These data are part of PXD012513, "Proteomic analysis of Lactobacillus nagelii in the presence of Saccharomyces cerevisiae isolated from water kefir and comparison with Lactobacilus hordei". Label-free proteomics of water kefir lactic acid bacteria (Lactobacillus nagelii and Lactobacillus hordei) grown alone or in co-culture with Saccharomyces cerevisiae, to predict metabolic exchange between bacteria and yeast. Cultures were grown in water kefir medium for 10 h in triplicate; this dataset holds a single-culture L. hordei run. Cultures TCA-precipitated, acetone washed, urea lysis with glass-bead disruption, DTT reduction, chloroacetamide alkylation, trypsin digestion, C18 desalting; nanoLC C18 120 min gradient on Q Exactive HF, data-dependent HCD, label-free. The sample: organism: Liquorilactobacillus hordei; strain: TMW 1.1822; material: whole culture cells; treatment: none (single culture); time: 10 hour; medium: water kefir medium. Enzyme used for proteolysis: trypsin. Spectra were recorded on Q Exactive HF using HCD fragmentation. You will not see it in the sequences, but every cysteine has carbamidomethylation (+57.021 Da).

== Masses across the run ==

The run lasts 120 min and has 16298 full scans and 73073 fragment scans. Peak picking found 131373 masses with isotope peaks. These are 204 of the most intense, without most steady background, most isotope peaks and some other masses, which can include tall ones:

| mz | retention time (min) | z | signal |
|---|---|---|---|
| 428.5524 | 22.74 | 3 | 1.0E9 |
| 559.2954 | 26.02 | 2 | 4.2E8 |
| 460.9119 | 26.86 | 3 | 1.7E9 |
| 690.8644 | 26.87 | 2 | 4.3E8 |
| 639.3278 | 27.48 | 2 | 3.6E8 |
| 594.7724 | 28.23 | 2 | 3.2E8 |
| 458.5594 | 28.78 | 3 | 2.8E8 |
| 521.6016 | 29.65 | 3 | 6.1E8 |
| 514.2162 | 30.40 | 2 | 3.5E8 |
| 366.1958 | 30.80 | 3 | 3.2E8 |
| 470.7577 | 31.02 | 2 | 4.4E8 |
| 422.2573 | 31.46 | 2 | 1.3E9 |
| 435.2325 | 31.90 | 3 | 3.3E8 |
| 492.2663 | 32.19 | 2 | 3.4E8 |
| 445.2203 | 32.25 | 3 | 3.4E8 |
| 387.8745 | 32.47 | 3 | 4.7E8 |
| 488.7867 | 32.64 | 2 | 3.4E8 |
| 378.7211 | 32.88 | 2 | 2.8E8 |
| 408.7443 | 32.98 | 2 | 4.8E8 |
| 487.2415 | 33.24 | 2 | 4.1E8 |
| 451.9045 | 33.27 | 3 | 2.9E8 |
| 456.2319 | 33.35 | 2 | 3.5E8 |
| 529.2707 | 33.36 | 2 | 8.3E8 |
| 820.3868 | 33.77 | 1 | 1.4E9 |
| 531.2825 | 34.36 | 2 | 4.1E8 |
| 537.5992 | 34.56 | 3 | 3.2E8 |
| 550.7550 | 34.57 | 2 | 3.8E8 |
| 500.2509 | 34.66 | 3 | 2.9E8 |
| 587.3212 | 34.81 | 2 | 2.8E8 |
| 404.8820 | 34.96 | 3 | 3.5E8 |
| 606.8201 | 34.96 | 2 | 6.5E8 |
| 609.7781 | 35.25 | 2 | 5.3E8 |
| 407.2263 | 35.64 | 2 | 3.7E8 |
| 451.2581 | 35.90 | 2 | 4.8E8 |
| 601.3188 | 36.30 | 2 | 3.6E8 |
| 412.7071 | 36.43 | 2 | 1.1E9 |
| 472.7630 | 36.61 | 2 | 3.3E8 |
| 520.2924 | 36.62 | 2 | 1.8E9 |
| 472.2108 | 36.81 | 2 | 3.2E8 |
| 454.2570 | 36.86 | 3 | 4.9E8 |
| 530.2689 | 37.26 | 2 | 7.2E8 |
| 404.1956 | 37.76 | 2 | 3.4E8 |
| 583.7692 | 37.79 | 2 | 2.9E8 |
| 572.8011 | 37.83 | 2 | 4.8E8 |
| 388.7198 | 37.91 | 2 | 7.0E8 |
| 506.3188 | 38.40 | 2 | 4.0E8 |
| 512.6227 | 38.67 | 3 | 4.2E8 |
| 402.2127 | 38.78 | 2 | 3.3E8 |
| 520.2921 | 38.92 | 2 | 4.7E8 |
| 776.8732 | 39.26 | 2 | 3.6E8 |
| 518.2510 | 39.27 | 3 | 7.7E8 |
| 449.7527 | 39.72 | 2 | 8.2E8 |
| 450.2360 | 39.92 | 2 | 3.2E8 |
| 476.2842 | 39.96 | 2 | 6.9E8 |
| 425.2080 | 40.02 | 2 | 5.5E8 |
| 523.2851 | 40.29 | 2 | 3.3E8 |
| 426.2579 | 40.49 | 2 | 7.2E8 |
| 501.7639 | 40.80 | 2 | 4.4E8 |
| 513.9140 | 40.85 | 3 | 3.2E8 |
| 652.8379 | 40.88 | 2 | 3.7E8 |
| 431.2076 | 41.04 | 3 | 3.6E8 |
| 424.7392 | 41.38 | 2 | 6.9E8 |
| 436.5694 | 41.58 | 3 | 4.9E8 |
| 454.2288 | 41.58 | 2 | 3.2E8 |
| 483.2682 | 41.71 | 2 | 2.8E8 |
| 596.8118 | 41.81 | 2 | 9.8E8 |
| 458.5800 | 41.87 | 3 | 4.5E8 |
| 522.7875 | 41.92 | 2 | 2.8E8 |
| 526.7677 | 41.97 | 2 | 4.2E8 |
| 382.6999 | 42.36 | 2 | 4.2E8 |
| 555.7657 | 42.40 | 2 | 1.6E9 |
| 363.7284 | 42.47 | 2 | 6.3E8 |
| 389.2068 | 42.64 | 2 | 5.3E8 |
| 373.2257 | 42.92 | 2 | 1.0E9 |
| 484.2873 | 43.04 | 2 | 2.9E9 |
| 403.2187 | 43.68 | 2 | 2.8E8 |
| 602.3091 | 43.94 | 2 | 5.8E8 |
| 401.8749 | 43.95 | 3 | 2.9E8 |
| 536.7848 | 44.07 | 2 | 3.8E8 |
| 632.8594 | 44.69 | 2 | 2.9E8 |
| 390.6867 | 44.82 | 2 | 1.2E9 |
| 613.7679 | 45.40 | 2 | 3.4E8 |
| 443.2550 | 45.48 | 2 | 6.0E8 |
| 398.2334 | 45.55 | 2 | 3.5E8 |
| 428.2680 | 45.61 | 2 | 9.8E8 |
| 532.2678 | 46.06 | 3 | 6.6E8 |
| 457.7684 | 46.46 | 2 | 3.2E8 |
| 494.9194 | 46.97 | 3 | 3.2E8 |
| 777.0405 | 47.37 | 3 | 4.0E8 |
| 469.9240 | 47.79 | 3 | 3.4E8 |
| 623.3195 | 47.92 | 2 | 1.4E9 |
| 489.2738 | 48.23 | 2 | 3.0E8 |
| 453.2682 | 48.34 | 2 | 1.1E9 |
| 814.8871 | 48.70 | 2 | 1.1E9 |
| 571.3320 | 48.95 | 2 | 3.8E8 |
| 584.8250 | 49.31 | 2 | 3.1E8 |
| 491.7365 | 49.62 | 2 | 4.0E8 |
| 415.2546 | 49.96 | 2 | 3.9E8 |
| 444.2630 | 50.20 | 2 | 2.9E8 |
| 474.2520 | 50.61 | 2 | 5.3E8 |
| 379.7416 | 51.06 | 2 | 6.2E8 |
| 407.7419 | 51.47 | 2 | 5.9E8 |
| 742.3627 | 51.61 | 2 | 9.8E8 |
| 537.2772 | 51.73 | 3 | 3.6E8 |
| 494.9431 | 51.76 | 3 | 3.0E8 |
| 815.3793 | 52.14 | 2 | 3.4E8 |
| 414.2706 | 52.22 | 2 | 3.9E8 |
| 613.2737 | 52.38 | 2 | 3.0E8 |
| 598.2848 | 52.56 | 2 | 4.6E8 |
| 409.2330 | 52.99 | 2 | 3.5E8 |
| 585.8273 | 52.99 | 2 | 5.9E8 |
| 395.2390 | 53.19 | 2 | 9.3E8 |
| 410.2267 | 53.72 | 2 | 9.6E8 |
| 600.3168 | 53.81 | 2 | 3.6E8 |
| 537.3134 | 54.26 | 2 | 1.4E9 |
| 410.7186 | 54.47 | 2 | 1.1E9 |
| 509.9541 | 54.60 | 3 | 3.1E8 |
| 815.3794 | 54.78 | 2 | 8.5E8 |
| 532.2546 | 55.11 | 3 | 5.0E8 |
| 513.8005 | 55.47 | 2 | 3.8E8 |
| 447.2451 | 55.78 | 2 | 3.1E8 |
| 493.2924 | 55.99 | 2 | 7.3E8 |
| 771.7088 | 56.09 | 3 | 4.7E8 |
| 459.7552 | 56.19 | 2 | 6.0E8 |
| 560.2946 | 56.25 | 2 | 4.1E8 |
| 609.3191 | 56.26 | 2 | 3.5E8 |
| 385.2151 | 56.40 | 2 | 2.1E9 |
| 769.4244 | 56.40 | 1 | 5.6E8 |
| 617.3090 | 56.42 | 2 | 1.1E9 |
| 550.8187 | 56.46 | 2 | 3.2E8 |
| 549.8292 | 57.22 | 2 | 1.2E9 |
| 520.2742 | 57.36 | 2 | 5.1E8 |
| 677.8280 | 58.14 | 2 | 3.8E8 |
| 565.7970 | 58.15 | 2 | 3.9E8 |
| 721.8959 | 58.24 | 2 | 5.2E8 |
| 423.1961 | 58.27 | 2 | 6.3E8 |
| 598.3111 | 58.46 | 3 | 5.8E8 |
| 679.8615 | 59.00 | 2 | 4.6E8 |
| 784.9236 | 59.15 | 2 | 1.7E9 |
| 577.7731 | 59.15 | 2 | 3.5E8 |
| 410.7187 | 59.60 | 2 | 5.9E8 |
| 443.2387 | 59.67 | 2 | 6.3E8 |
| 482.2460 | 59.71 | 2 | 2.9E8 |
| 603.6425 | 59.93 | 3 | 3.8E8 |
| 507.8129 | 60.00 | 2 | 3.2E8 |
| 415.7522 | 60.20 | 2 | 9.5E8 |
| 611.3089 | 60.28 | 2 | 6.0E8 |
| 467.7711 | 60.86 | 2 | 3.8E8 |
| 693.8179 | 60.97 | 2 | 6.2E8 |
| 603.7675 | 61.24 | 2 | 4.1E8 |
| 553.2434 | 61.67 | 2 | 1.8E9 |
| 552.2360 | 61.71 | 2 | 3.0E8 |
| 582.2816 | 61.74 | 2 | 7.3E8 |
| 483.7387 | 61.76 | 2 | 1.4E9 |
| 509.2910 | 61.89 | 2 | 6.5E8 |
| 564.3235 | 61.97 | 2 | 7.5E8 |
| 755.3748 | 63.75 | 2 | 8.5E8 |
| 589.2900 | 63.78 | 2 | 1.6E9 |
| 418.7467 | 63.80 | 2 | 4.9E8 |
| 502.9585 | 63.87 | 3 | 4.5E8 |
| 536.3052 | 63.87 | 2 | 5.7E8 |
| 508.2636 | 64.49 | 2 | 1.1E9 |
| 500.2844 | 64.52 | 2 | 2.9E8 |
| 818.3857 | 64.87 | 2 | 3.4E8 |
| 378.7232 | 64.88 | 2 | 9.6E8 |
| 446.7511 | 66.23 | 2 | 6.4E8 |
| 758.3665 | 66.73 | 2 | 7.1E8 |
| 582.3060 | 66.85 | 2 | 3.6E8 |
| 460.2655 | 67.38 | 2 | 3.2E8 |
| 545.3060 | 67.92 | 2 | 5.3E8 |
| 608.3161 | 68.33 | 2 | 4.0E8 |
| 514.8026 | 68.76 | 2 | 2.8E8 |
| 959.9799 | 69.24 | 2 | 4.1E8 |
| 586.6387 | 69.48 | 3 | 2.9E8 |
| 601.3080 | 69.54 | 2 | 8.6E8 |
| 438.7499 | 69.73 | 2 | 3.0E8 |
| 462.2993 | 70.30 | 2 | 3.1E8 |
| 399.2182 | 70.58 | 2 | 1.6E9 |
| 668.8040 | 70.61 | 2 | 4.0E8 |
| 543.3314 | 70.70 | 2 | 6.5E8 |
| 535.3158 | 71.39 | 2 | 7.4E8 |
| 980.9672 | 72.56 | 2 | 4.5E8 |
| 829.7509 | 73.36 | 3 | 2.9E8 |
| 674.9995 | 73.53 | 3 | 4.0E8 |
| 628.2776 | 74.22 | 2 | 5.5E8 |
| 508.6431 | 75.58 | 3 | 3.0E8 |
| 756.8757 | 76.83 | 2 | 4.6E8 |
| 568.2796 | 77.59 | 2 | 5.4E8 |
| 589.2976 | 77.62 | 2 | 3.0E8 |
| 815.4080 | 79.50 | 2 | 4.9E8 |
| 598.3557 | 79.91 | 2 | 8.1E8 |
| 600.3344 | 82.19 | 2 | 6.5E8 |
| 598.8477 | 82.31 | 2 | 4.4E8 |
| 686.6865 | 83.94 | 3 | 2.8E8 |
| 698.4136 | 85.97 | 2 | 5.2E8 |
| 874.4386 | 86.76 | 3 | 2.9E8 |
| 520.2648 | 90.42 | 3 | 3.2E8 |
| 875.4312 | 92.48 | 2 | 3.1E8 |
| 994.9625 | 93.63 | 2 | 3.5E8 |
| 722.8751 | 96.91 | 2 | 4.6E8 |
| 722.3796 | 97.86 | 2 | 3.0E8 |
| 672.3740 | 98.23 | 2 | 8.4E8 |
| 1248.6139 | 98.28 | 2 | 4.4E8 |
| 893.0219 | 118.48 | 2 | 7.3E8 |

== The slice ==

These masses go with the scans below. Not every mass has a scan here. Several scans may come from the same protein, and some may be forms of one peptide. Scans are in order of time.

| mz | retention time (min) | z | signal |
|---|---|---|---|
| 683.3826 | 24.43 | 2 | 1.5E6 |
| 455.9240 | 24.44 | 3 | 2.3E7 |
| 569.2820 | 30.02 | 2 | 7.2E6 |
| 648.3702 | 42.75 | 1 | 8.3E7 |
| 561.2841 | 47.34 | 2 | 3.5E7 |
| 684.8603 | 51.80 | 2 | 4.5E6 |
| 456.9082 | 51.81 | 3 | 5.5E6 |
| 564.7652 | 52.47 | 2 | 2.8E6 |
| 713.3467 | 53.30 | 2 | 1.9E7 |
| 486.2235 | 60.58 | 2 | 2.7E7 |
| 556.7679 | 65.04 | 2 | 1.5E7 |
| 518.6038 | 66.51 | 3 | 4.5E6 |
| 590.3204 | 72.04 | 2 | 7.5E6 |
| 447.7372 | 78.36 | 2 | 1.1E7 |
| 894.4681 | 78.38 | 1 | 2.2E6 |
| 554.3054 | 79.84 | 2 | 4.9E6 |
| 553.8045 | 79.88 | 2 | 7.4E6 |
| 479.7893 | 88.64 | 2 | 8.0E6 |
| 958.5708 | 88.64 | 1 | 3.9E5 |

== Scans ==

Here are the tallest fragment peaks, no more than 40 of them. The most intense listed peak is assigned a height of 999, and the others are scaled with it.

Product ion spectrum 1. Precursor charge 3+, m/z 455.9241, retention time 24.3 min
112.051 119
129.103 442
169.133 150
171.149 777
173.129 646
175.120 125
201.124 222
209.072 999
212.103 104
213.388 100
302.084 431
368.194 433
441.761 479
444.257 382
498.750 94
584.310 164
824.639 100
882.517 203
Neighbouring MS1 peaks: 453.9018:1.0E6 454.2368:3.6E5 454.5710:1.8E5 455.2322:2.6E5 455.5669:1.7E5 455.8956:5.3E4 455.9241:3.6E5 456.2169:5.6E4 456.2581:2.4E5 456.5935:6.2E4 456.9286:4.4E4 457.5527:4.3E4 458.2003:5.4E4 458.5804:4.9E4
Peak identities:
y1: 175.120
y4: 444.257
y8: 882.517
y8++: 441.761
y11++: 584.310
a2: 171.149
ID: VVNGNPNVKPATR 0.90

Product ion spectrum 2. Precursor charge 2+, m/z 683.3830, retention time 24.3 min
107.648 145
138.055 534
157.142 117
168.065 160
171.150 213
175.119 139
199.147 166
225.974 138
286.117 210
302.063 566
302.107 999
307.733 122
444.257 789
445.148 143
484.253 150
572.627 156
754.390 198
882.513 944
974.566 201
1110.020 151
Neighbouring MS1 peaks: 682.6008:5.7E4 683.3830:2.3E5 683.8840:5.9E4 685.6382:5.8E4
Same neutral mass as scan 1, in a different charge state and at about the same time. Shared peaks include that scan's y1, y4 and y8.
Peak identities:
y1: 175.119
y4: 444.257
y8: 882.513
b2: 199.147
b5: 484.253
a2: 171.150
int(NGN): 286.117
ID: VVNGNPNVKPATR 0.90

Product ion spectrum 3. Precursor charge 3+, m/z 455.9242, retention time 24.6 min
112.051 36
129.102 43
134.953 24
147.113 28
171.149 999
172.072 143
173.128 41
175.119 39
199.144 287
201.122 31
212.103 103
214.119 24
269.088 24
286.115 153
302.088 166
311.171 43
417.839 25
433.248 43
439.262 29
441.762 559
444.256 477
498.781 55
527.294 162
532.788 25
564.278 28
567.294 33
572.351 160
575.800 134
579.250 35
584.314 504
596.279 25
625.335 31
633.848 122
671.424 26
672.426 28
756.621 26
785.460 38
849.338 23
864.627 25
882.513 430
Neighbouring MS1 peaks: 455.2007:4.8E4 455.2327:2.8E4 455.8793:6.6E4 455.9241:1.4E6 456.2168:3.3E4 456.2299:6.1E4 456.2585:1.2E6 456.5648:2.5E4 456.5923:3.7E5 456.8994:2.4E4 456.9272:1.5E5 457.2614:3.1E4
The same precursor as scan 1 and at about the same time. The peaks in common include scan 1's y1, y4, y8, y8++ and y11++.
Peak identities:
y1: 175.119
y4: 444.256
y5: 572.351
y6: 671.424
y7: 785.460
y8: 882.513
y8++: 441.762
y9++: 498.781
y10++: 527.294
y11++: 584.314
y12++: 633.848
b2: 199.144
y4-NH3++: 214.119
y8-NH3++: 433.248
y11-NH3++: 575.800
y12-NH3++: 625.335
b6-NH3: 564.278
a2: 171.149
int(NG): 172.072
int(NP): 212.103
int(NGN): 286.115
int(PNV): 311.171
ID: VVNGNPNVKPATR 0.99

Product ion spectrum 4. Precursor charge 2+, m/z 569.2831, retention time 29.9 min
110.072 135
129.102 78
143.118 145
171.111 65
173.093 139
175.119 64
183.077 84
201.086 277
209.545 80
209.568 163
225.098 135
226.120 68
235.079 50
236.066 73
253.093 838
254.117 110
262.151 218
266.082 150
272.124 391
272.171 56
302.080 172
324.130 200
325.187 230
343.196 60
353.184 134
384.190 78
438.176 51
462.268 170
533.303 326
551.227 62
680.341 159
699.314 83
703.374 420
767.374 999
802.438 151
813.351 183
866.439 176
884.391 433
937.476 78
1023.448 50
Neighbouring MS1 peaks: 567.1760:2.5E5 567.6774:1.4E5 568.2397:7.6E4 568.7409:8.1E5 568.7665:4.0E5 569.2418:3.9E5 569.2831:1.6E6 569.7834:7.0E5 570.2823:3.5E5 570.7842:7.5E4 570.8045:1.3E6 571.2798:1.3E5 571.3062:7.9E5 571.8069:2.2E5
Peak identities:
y1: 175.119
y2: 262.151
y4: 462.268
y5: 533.303
y6: 680.341
y7: 767.374
y7++: 384.190
y8: 866.439
y9: 937.476
b2: 201.086
b3: 272.124
y7-CH4SO: 703.374
y8-CH4SO: 802.438
b2-H2O: 183.077
b3-H2O: 254.117
b4-H2O: 353.184
a2: 173.093
int(AV-CO): 143.118
int(AV): 171.111
ID: EAAVSM(ox)ATVSR 0.99

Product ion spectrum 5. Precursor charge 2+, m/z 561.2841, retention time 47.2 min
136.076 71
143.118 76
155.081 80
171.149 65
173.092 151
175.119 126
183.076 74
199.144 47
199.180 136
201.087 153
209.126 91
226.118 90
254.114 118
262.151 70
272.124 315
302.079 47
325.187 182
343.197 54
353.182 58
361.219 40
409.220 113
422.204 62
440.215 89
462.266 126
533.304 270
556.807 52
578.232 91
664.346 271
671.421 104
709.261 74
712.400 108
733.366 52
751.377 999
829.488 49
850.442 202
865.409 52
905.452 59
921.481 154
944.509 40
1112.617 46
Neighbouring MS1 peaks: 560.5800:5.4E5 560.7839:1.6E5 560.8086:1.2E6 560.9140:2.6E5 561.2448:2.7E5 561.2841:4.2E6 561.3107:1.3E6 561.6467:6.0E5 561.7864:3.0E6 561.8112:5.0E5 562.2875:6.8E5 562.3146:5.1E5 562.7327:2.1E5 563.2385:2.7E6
Relative to scan 4, this peptide measures about 16.00 Da lighter. Shared peaks include that scan's b2, b3, y1, y2, y4 and y5. Moved by the same mass: that scan's y6 to 664.346, y7 to 751.377, y8 to 850.442, y9 to 921.481.
Peak identities:
y1: 175.119
y2: 262.151
y3: 361.219
y4: 462.266
y5: 533.304
y6: 664.346
y7: 751.377
y8: 850.442
y9: 921.481
b2: 201.087
b3: 272.124
y7-H2O: 733.366
b2-H2O: 183.076
b3-H2O: 254.114
b4-H2O: 353.182
b5-H2O: 440.215
a2: 173.092
ID: EAAVSMATVSR 0.99

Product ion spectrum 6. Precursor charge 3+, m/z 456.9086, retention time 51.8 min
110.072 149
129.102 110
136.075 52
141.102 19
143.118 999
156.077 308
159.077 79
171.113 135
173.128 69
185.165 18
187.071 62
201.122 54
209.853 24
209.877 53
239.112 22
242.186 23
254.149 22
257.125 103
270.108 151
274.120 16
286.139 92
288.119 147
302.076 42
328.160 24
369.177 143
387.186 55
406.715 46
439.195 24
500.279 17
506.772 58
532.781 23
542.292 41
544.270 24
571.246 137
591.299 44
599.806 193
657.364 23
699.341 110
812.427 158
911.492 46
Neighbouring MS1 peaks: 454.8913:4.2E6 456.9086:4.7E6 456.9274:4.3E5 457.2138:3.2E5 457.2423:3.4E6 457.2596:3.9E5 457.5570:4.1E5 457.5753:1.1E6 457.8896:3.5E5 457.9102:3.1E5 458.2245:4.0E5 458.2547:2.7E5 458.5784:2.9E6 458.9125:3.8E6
Peak identities:
y1: 156.077
y2: 257.125
y3: 328.160
y5: 571.246
y6: 699.341
y7: 812.427
y7++: 406.715
y8: 911.492
y9++: 506.772
y10++: 542.292
y11++: 599.806
b2: 171.113
b3: 286.139
y2-H2O: 239.112
y4-NH3: 439.195
a2: 143.118
int(DA-CO): 159.077
int(TV-CO): 173.128
int(DA): 187.071
int(TV): 201.122
int(LK): 242.186
int(DAT-H2O): 270.108
int(DAT): 288.119
int(DATV): 387.186
imm(H): 110.072
ID: GIDATVLKDQATH 0.99

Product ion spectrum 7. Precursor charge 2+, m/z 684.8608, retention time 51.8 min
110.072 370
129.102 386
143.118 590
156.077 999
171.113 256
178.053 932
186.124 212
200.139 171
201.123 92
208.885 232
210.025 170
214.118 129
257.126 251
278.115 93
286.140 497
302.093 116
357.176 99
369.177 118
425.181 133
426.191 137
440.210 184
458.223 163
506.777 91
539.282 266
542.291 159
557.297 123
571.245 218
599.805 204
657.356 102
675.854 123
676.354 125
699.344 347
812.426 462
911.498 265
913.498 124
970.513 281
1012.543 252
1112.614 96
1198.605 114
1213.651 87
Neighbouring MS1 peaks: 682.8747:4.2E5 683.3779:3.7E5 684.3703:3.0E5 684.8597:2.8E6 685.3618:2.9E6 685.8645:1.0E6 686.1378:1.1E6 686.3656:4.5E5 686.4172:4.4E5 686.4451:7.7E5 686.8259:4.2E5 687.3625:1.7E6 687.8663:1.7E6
Same neutral mass as scan 6, in a different charge state and at about the same time. Shared peaks include scan 6's y2, y5, y6, y7, y8, y9++, y10++ and y11++.
Peak identities:
y1: 156.077
y2: 257.126
y5: 571.245
y6: 699.344
y7: 812.426
y8: 911.498
y9: 1012.543
y9++: 506.777
y10++: 542.291
y11: 1198.605
y11++: 599.805
b2: 171.113
b3: 286.140
b4: 357.176
b5: 458.223
b6: 557.297
b9: 913.498
b12: 1213.651
b5-H2O: 440.210
b6-H2O: 539.282
a2: 143.118
prec-H2O++: 675.854
prec-NH3++: 676.354
int(TV): 201.123
imm(H): 110.072
ID: GIDATVLKDQATH 0.99

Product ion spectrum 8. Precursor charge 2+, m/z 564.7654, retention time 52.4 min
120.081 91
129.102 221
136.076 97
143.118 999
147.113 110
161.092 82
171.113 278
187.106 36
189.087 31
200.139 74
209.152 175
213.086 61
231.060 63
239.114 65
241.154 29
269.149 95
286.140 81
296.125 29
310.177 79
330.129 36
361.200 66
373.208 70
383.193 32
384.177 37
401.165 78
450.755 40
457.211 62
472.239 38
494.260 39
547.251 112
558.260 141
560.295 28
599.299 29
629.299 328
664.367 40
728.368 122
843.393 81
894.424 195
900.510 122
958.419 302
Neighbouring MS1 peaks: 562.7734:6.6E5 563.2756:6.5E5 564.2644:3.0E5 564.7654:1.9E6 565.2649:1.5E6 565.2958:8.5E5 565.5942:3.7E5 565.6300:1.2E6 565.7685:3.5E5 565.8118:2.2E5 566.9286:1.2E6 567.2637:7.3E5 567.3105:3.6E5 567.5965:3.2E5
Peak identities:
y1: 147.113
y2: 310.177
y3: 457.211
y4: 558.260
y5: 629.299
y6: 728.368
y7: 843.393
y8: 958.419
b2: 171.113
b3: 286.140
b4: 401.165
y1-H2O: 129.102
y4-CH4SO: 494.260
y6-CH4SO: 664.367
y8-CH4SO: 894.424
a2: 143.118
int(DD): 231.060
int(DDV): 330.129
imm(Y): 136.076
ID: GIDDVATM(ox)YK 0.99

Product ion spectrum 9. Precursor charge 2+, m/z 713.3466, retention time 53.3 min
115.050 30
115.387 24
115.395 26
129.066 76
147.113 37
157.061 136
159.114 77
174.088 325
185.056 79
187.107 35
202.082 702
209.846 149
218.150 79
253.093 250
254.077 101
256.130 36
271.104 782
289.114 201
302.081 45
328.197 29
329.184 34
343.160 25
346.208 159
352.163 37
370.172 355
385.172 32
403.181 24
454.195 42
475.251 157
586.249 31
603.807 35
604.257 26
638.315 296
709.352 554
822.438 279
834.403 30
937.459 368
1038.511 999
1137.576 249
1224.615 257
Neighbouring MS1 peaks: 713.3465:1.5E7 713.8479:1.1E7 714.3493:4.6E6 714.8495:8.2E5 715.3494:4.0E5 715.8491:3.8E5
Peak identities:
y1: 147.113
y2: 218.150
y3: 346.208
y4: 475.251
y5: 638.315
y6: 709.352
y7: 822.438
y8: 937.459
y9: 1038.511
y10: 1137.576
y11: 1224.615
b2: 202.082
b3: 289.114
b6: 604.257
y3-H2O: 328.197
y3-NH3: 329.184
y11-H2O++: 603.807
b2-NH3: 185.056
b3-H2O: 271.104
b4-H2O: 370.172
b6-H2O: 586.249
a2: 174.088
int(SV-CO): 159.114
int(SV): 187.107
int(SVTD): 403.181
ID: NSSVTDIAYEQAK 0.99

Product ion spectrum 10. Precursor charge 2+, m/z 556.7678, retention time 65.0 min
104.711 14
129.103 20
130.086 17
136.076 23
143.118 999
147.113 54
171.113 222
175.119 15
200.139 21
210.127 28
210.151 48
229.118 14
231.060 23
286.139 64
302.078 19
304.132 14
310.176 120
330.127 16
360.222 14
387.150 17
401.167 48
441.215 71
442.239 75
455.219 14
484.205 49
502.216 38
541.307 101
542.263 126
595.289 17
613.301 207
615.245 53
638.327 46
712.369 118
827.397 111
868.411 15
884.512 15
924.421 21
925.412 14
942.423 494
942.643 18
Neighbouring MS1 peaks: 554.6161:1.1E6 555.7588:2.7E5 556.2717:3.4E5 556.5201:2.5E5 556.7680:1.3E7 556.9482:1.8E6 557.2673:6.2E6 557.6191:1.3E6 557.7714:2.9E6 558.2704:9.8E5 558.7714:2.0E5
Against scan 8, the neutral mass is about 16.00 Da lighter. The peaks in common include that scan's b2, b3, b4, y1 and y2. Moved by the same mass: that scan's y3 to 441.215, y4 to 542.263, y5 to 613.301, y6 to 712.369, y7 to 827.397.
Peak identities:
y1: 147.113
y2: 310.176
y3: 441.215
y4: 542.263
y5: 613.301
y6: 712.369
y7: 827.397
y8: 942.423
b2: 171.113
b3: 286.139
b4: 401.167
y1-H2O: 129.103
y1-NH3: 130.086
y5-H2O: 595.289
a2: 143.118
int(ID): 229.118
int(DD): 231.060
int(ATM): 304.132
int(DDV): 330.127
imm(Y): 136.076
ID: GIDDVATMYK 0.99

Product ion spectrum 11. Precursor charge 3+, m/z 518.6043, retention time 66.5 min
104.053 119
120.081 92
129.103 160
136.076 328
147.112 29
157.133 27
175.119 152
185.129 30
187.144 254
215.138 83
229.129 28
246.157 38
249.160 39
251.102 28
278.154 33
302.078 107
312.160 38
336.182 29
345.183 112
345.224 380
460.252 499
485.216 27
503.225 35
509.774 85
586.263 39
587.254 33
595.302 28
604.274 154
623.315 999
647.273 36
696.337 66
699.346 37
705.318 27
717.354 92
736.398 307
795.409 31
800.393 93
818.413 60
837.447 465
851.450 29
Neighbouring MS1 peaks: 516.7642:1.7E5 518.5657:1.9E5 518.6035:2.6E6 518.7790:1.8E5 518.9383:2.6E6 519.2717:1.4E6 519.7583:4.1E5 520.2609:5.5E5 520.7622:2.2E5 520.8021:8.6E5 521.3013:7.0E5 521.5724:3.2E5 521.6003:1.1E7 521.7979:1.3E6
Peak identities:
y1: 175.119
y2: 246.157
y3: 345.224
y4: 460.252
y5: 623.315
y5++: 312.160
y6: 736.398
y7: 837.447
b4: 503.225
b5: 604.274
b6: 717.354
b7: 818.413
y2-NH3: 229.129
b4-H2O: 485.216
b5-H2O: 586.263
b5-NH3: 587.254
b6-H2O: 699.346
b7-H2O: 800.393
int(TI-CO): 187.144
int(TI): 215.138
imm(M): 104.053
imm(Y): 136.076
ID: MDKQTITIYDVAR 0.99

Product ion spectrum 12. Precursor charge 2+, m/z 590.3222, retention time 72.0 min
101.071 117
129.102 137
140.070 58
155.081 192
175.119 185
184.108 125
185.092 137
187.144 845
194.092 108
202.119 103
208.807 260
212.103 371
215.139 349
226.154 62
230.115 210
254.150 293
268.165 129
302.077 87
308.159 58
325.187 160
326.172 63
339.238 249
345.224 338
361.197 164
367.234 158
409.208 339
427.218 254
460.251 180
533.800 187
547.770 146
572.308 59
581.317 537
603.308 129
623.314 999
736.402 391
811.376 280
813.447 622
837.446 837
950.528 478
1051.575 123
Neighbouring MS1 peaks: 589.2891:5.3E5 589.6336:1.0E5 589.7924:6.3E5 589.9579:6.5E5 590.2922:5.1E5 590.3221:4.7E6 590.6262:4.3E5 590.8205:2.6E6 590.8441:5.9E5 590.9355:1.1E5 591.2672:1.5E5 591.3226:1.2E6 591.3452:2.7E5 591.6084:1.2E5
Against scan 11, this peptide measures about 374.16 Da lighter. The peaks in common include scan 11's y1, y3, y4, y5, y6 and y7. Moved by the same mass: scan 11's b5 to 230.115 (b2 here).
Peak identities:
y1: 175.119
y3: 345.224
y4: 460.251
y5: 623.314
y6: 736.402
y7: 837.446
y8: 950.528
y9: 1051.575
b2: 230.115
b2-H2O: 212.103
b3-H2O: 325.187
b3-NH3: 326.172
b4-NH3: 427.218
a1: 101.071
a2: 202.119
prec-H2O++: 581.317
int(TI-CO): 187.144
int(TI): 215.139
ID: QTITIYDVAR 0.99

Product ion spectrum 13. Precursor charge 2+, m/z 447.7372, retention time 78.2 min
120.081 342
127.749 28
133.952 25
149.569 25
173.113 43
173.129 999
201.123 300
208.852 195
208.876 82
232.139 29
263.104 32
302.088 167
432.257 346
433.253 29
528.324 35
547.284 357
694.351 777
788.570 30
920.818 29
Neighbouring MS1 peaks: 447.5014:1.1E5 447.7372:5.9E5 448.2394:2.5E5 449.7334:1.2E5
Peak identities:
y2: 232.139
y4: 432.257
y5: 547.284
y6: 694.351
b2: 201.123
a2: 173.129
int(FD): 263.104
imm(F): 120.081
ID: SLFDSLGR 0.99

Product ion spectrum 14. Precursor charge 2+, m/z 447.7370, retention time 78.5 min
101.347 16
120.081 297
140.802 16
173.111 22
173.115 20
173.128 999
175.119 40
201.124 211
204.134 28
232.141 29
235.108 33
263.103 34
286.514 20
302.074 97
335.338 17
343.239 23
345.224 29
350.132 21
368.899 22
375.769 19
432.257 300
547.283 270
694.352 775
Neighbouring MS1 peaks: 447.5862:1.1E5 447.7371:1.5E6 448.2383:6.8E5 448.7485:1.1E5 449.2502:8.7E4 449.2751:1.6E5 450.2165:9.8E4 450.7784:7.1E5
The same precursor as scan 13 and at about the same time. Recurring here: scan 13's b2, y2, y4, y5 and y6.
Peak identities:
y1: 175.119
y2: 232.141
y3: 345.224
y4: 432.257
y5: 547.283
y6: 694.352
b2: 201.124
a2: 173.128
int(FD-CO): 235.108
int(FD): 263.103
int(FDS): 350.132
imm(F): 120.081
ID: SLFDSLGR 0.99

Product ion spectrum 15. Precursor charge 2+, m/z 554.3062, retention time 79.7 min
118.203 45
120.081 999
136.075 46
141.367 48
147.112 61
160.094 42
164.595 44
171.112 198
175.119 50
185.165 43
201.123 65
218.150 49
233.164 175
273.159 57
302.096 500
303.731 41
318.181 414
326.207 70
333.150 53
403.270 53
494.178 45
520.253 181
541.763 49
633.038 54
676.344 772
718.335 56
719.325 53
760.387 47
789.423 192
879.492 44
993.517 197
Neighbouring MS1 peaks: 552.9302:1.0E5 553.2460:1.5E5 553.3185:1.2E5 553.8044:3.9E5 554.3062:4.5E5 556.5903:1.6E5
Peak identities:
y1: 147.112
y2: 218.150
y5: 520.253
y7: 676.344
y8: 789.423
y10: 993.517
b2: 171.112
b3: 318.181
y2-NH3: 201.123
imm(F): 120.081
ID: IGFIGVGNMAK via the M+1 peak 0.99

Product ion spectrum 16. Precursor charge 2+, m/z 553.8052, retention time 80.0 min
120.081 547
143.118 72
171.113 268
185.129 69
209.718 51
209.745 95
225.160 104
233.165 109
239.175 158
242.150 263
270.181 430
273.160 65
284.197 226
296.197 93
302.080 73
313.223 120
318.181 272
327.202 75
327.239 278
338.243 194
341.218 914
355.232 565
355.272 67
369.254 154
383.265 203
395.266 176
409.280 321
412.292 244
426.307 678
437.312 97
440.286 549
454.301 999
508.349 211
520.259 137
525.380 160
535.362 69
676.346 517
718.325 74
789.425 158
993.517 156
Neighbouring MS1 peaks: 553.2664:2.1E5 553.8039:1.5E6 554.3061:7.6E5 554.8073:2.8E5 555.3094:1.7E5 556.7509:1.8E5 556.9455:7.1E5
Peak identities:
y5: 520.259
y7: 676.346
y8: 789.425
y10: 993.517
b2: 171.113
b3: 318.181
a2: 143.118
int(IGV): 270.181
int(IGVG): 327.202
imm(F): 120.081
ID: IGFIGVGNMAK 0.99

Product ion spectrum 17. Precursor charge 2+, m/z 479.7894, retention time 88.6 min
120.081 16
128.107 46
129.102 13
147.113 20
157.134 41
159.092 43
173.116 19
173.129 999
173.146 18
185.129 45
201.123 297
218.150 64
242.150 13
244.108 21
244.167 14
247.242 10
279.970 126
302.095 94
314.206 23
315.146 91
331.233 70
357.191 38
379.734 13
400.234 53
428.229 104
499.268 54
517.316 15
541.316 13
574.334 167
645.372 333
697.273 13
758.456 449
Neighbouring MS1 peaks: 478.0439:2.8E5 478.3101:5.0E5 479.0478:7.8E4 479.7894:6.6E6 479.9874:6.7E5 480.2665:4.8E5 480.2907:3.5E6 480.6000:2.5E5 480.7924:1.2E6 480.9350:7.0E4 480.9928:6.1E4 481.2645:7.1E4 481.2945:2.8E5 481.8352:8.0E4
Peak identities:
y1: 147.113
y2: 218.150
y3: 331.233
y4: 517.316
y5: 574.334
y6: 645.372
y7: 758.456
y7++: 379.734
b2: 201.123
b3: 314.206
y1-H2O: 129.102
a2: 173.129
int(IA-CO): 157.134
int(IA): 185.129
int(IAG): 242.150
int(GW): 244.108
int(AGW): 315.146
int(GWL): 357.191
int(IAGW): 428.229
imm(W): 159.092
ID: SIIAGWLAK 0.99

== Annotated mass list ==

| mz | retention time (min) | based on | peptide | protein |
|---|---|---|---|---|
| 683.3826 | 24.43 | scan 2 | VVNGNPNVKPATR | Catabolite control protein A (A0A3Q8CM99) |
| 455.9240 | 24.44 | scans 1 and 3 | VVNGNPNVKPATR | Catabolite control protein A (A0A3Q8CM99) |
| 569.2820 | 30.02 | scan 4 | EAAVSM(ox)ATVSR | Catabolite control protein A (A0A3Q8CM99) |
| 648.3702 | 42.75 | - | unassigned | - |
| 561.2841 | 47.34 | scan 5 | EAAVSMATVSR | Catabolite control protein A (A0A3Q8CM99) |
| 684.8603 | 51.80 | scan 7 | GIDATVLKDQATH | proC |
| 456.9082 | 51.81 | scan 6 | GIDATVLKDQATH | proC |
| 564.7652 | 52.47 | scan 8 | GIDDVATM(ox)YK | Catabolite control protein A (A0A3Q8CM99) |
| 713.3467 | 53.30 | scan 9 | NSSVTDIAYEQAK | proC |
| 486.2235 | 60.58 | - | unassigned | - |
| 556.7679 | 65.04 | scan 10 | GIDDVATMYK | Catabolite control protein A (A0A3Q8CM99) |
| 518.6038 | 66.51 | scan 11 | MDKQTITIYDVAR | Catabolite control protein A (A0A3Q8CM99) |
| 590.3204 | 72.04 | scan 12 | QTITIYDVAR | Catabolite control protein A (A0A3Q8CM99) |
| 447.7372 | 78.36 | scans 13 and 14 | SLFDSLGR | proC |
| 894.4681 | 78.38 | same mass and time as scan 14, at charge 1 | SLFDSLGR | proC |
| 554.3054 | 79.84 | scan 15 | IGFIGVGNMAK via the M+1 peak | proC |
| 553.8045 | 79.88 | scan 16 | IGFIGVGNMAK | proC |
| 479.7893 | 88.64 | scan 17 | SIIAGWLAK | proC |
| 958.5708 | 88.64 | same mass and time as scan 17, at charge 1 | SIIAGWLAK | proC |

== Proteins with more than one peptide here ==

- Scans 1, 2, 3, 4, 5, 8, 10, 11 and 12: 5 peptides of Catabolite control protein A (BSQ49_08320, A0A3Q8CM99, Liquorilactobacillus hordei). These scans cover residues 1-37 and 84-93 of its 333 residues.
- Scans 6, 7, 9, 13, 14, 15, 16 and 17: 5 peptides of Pyrroline-5-carboxylate reductase (proC, A0A3Q8C8V9, Liquorilactobacillus hordei). These scans cover residues 3-22, 135-155 and 254-266 of its 266 residues.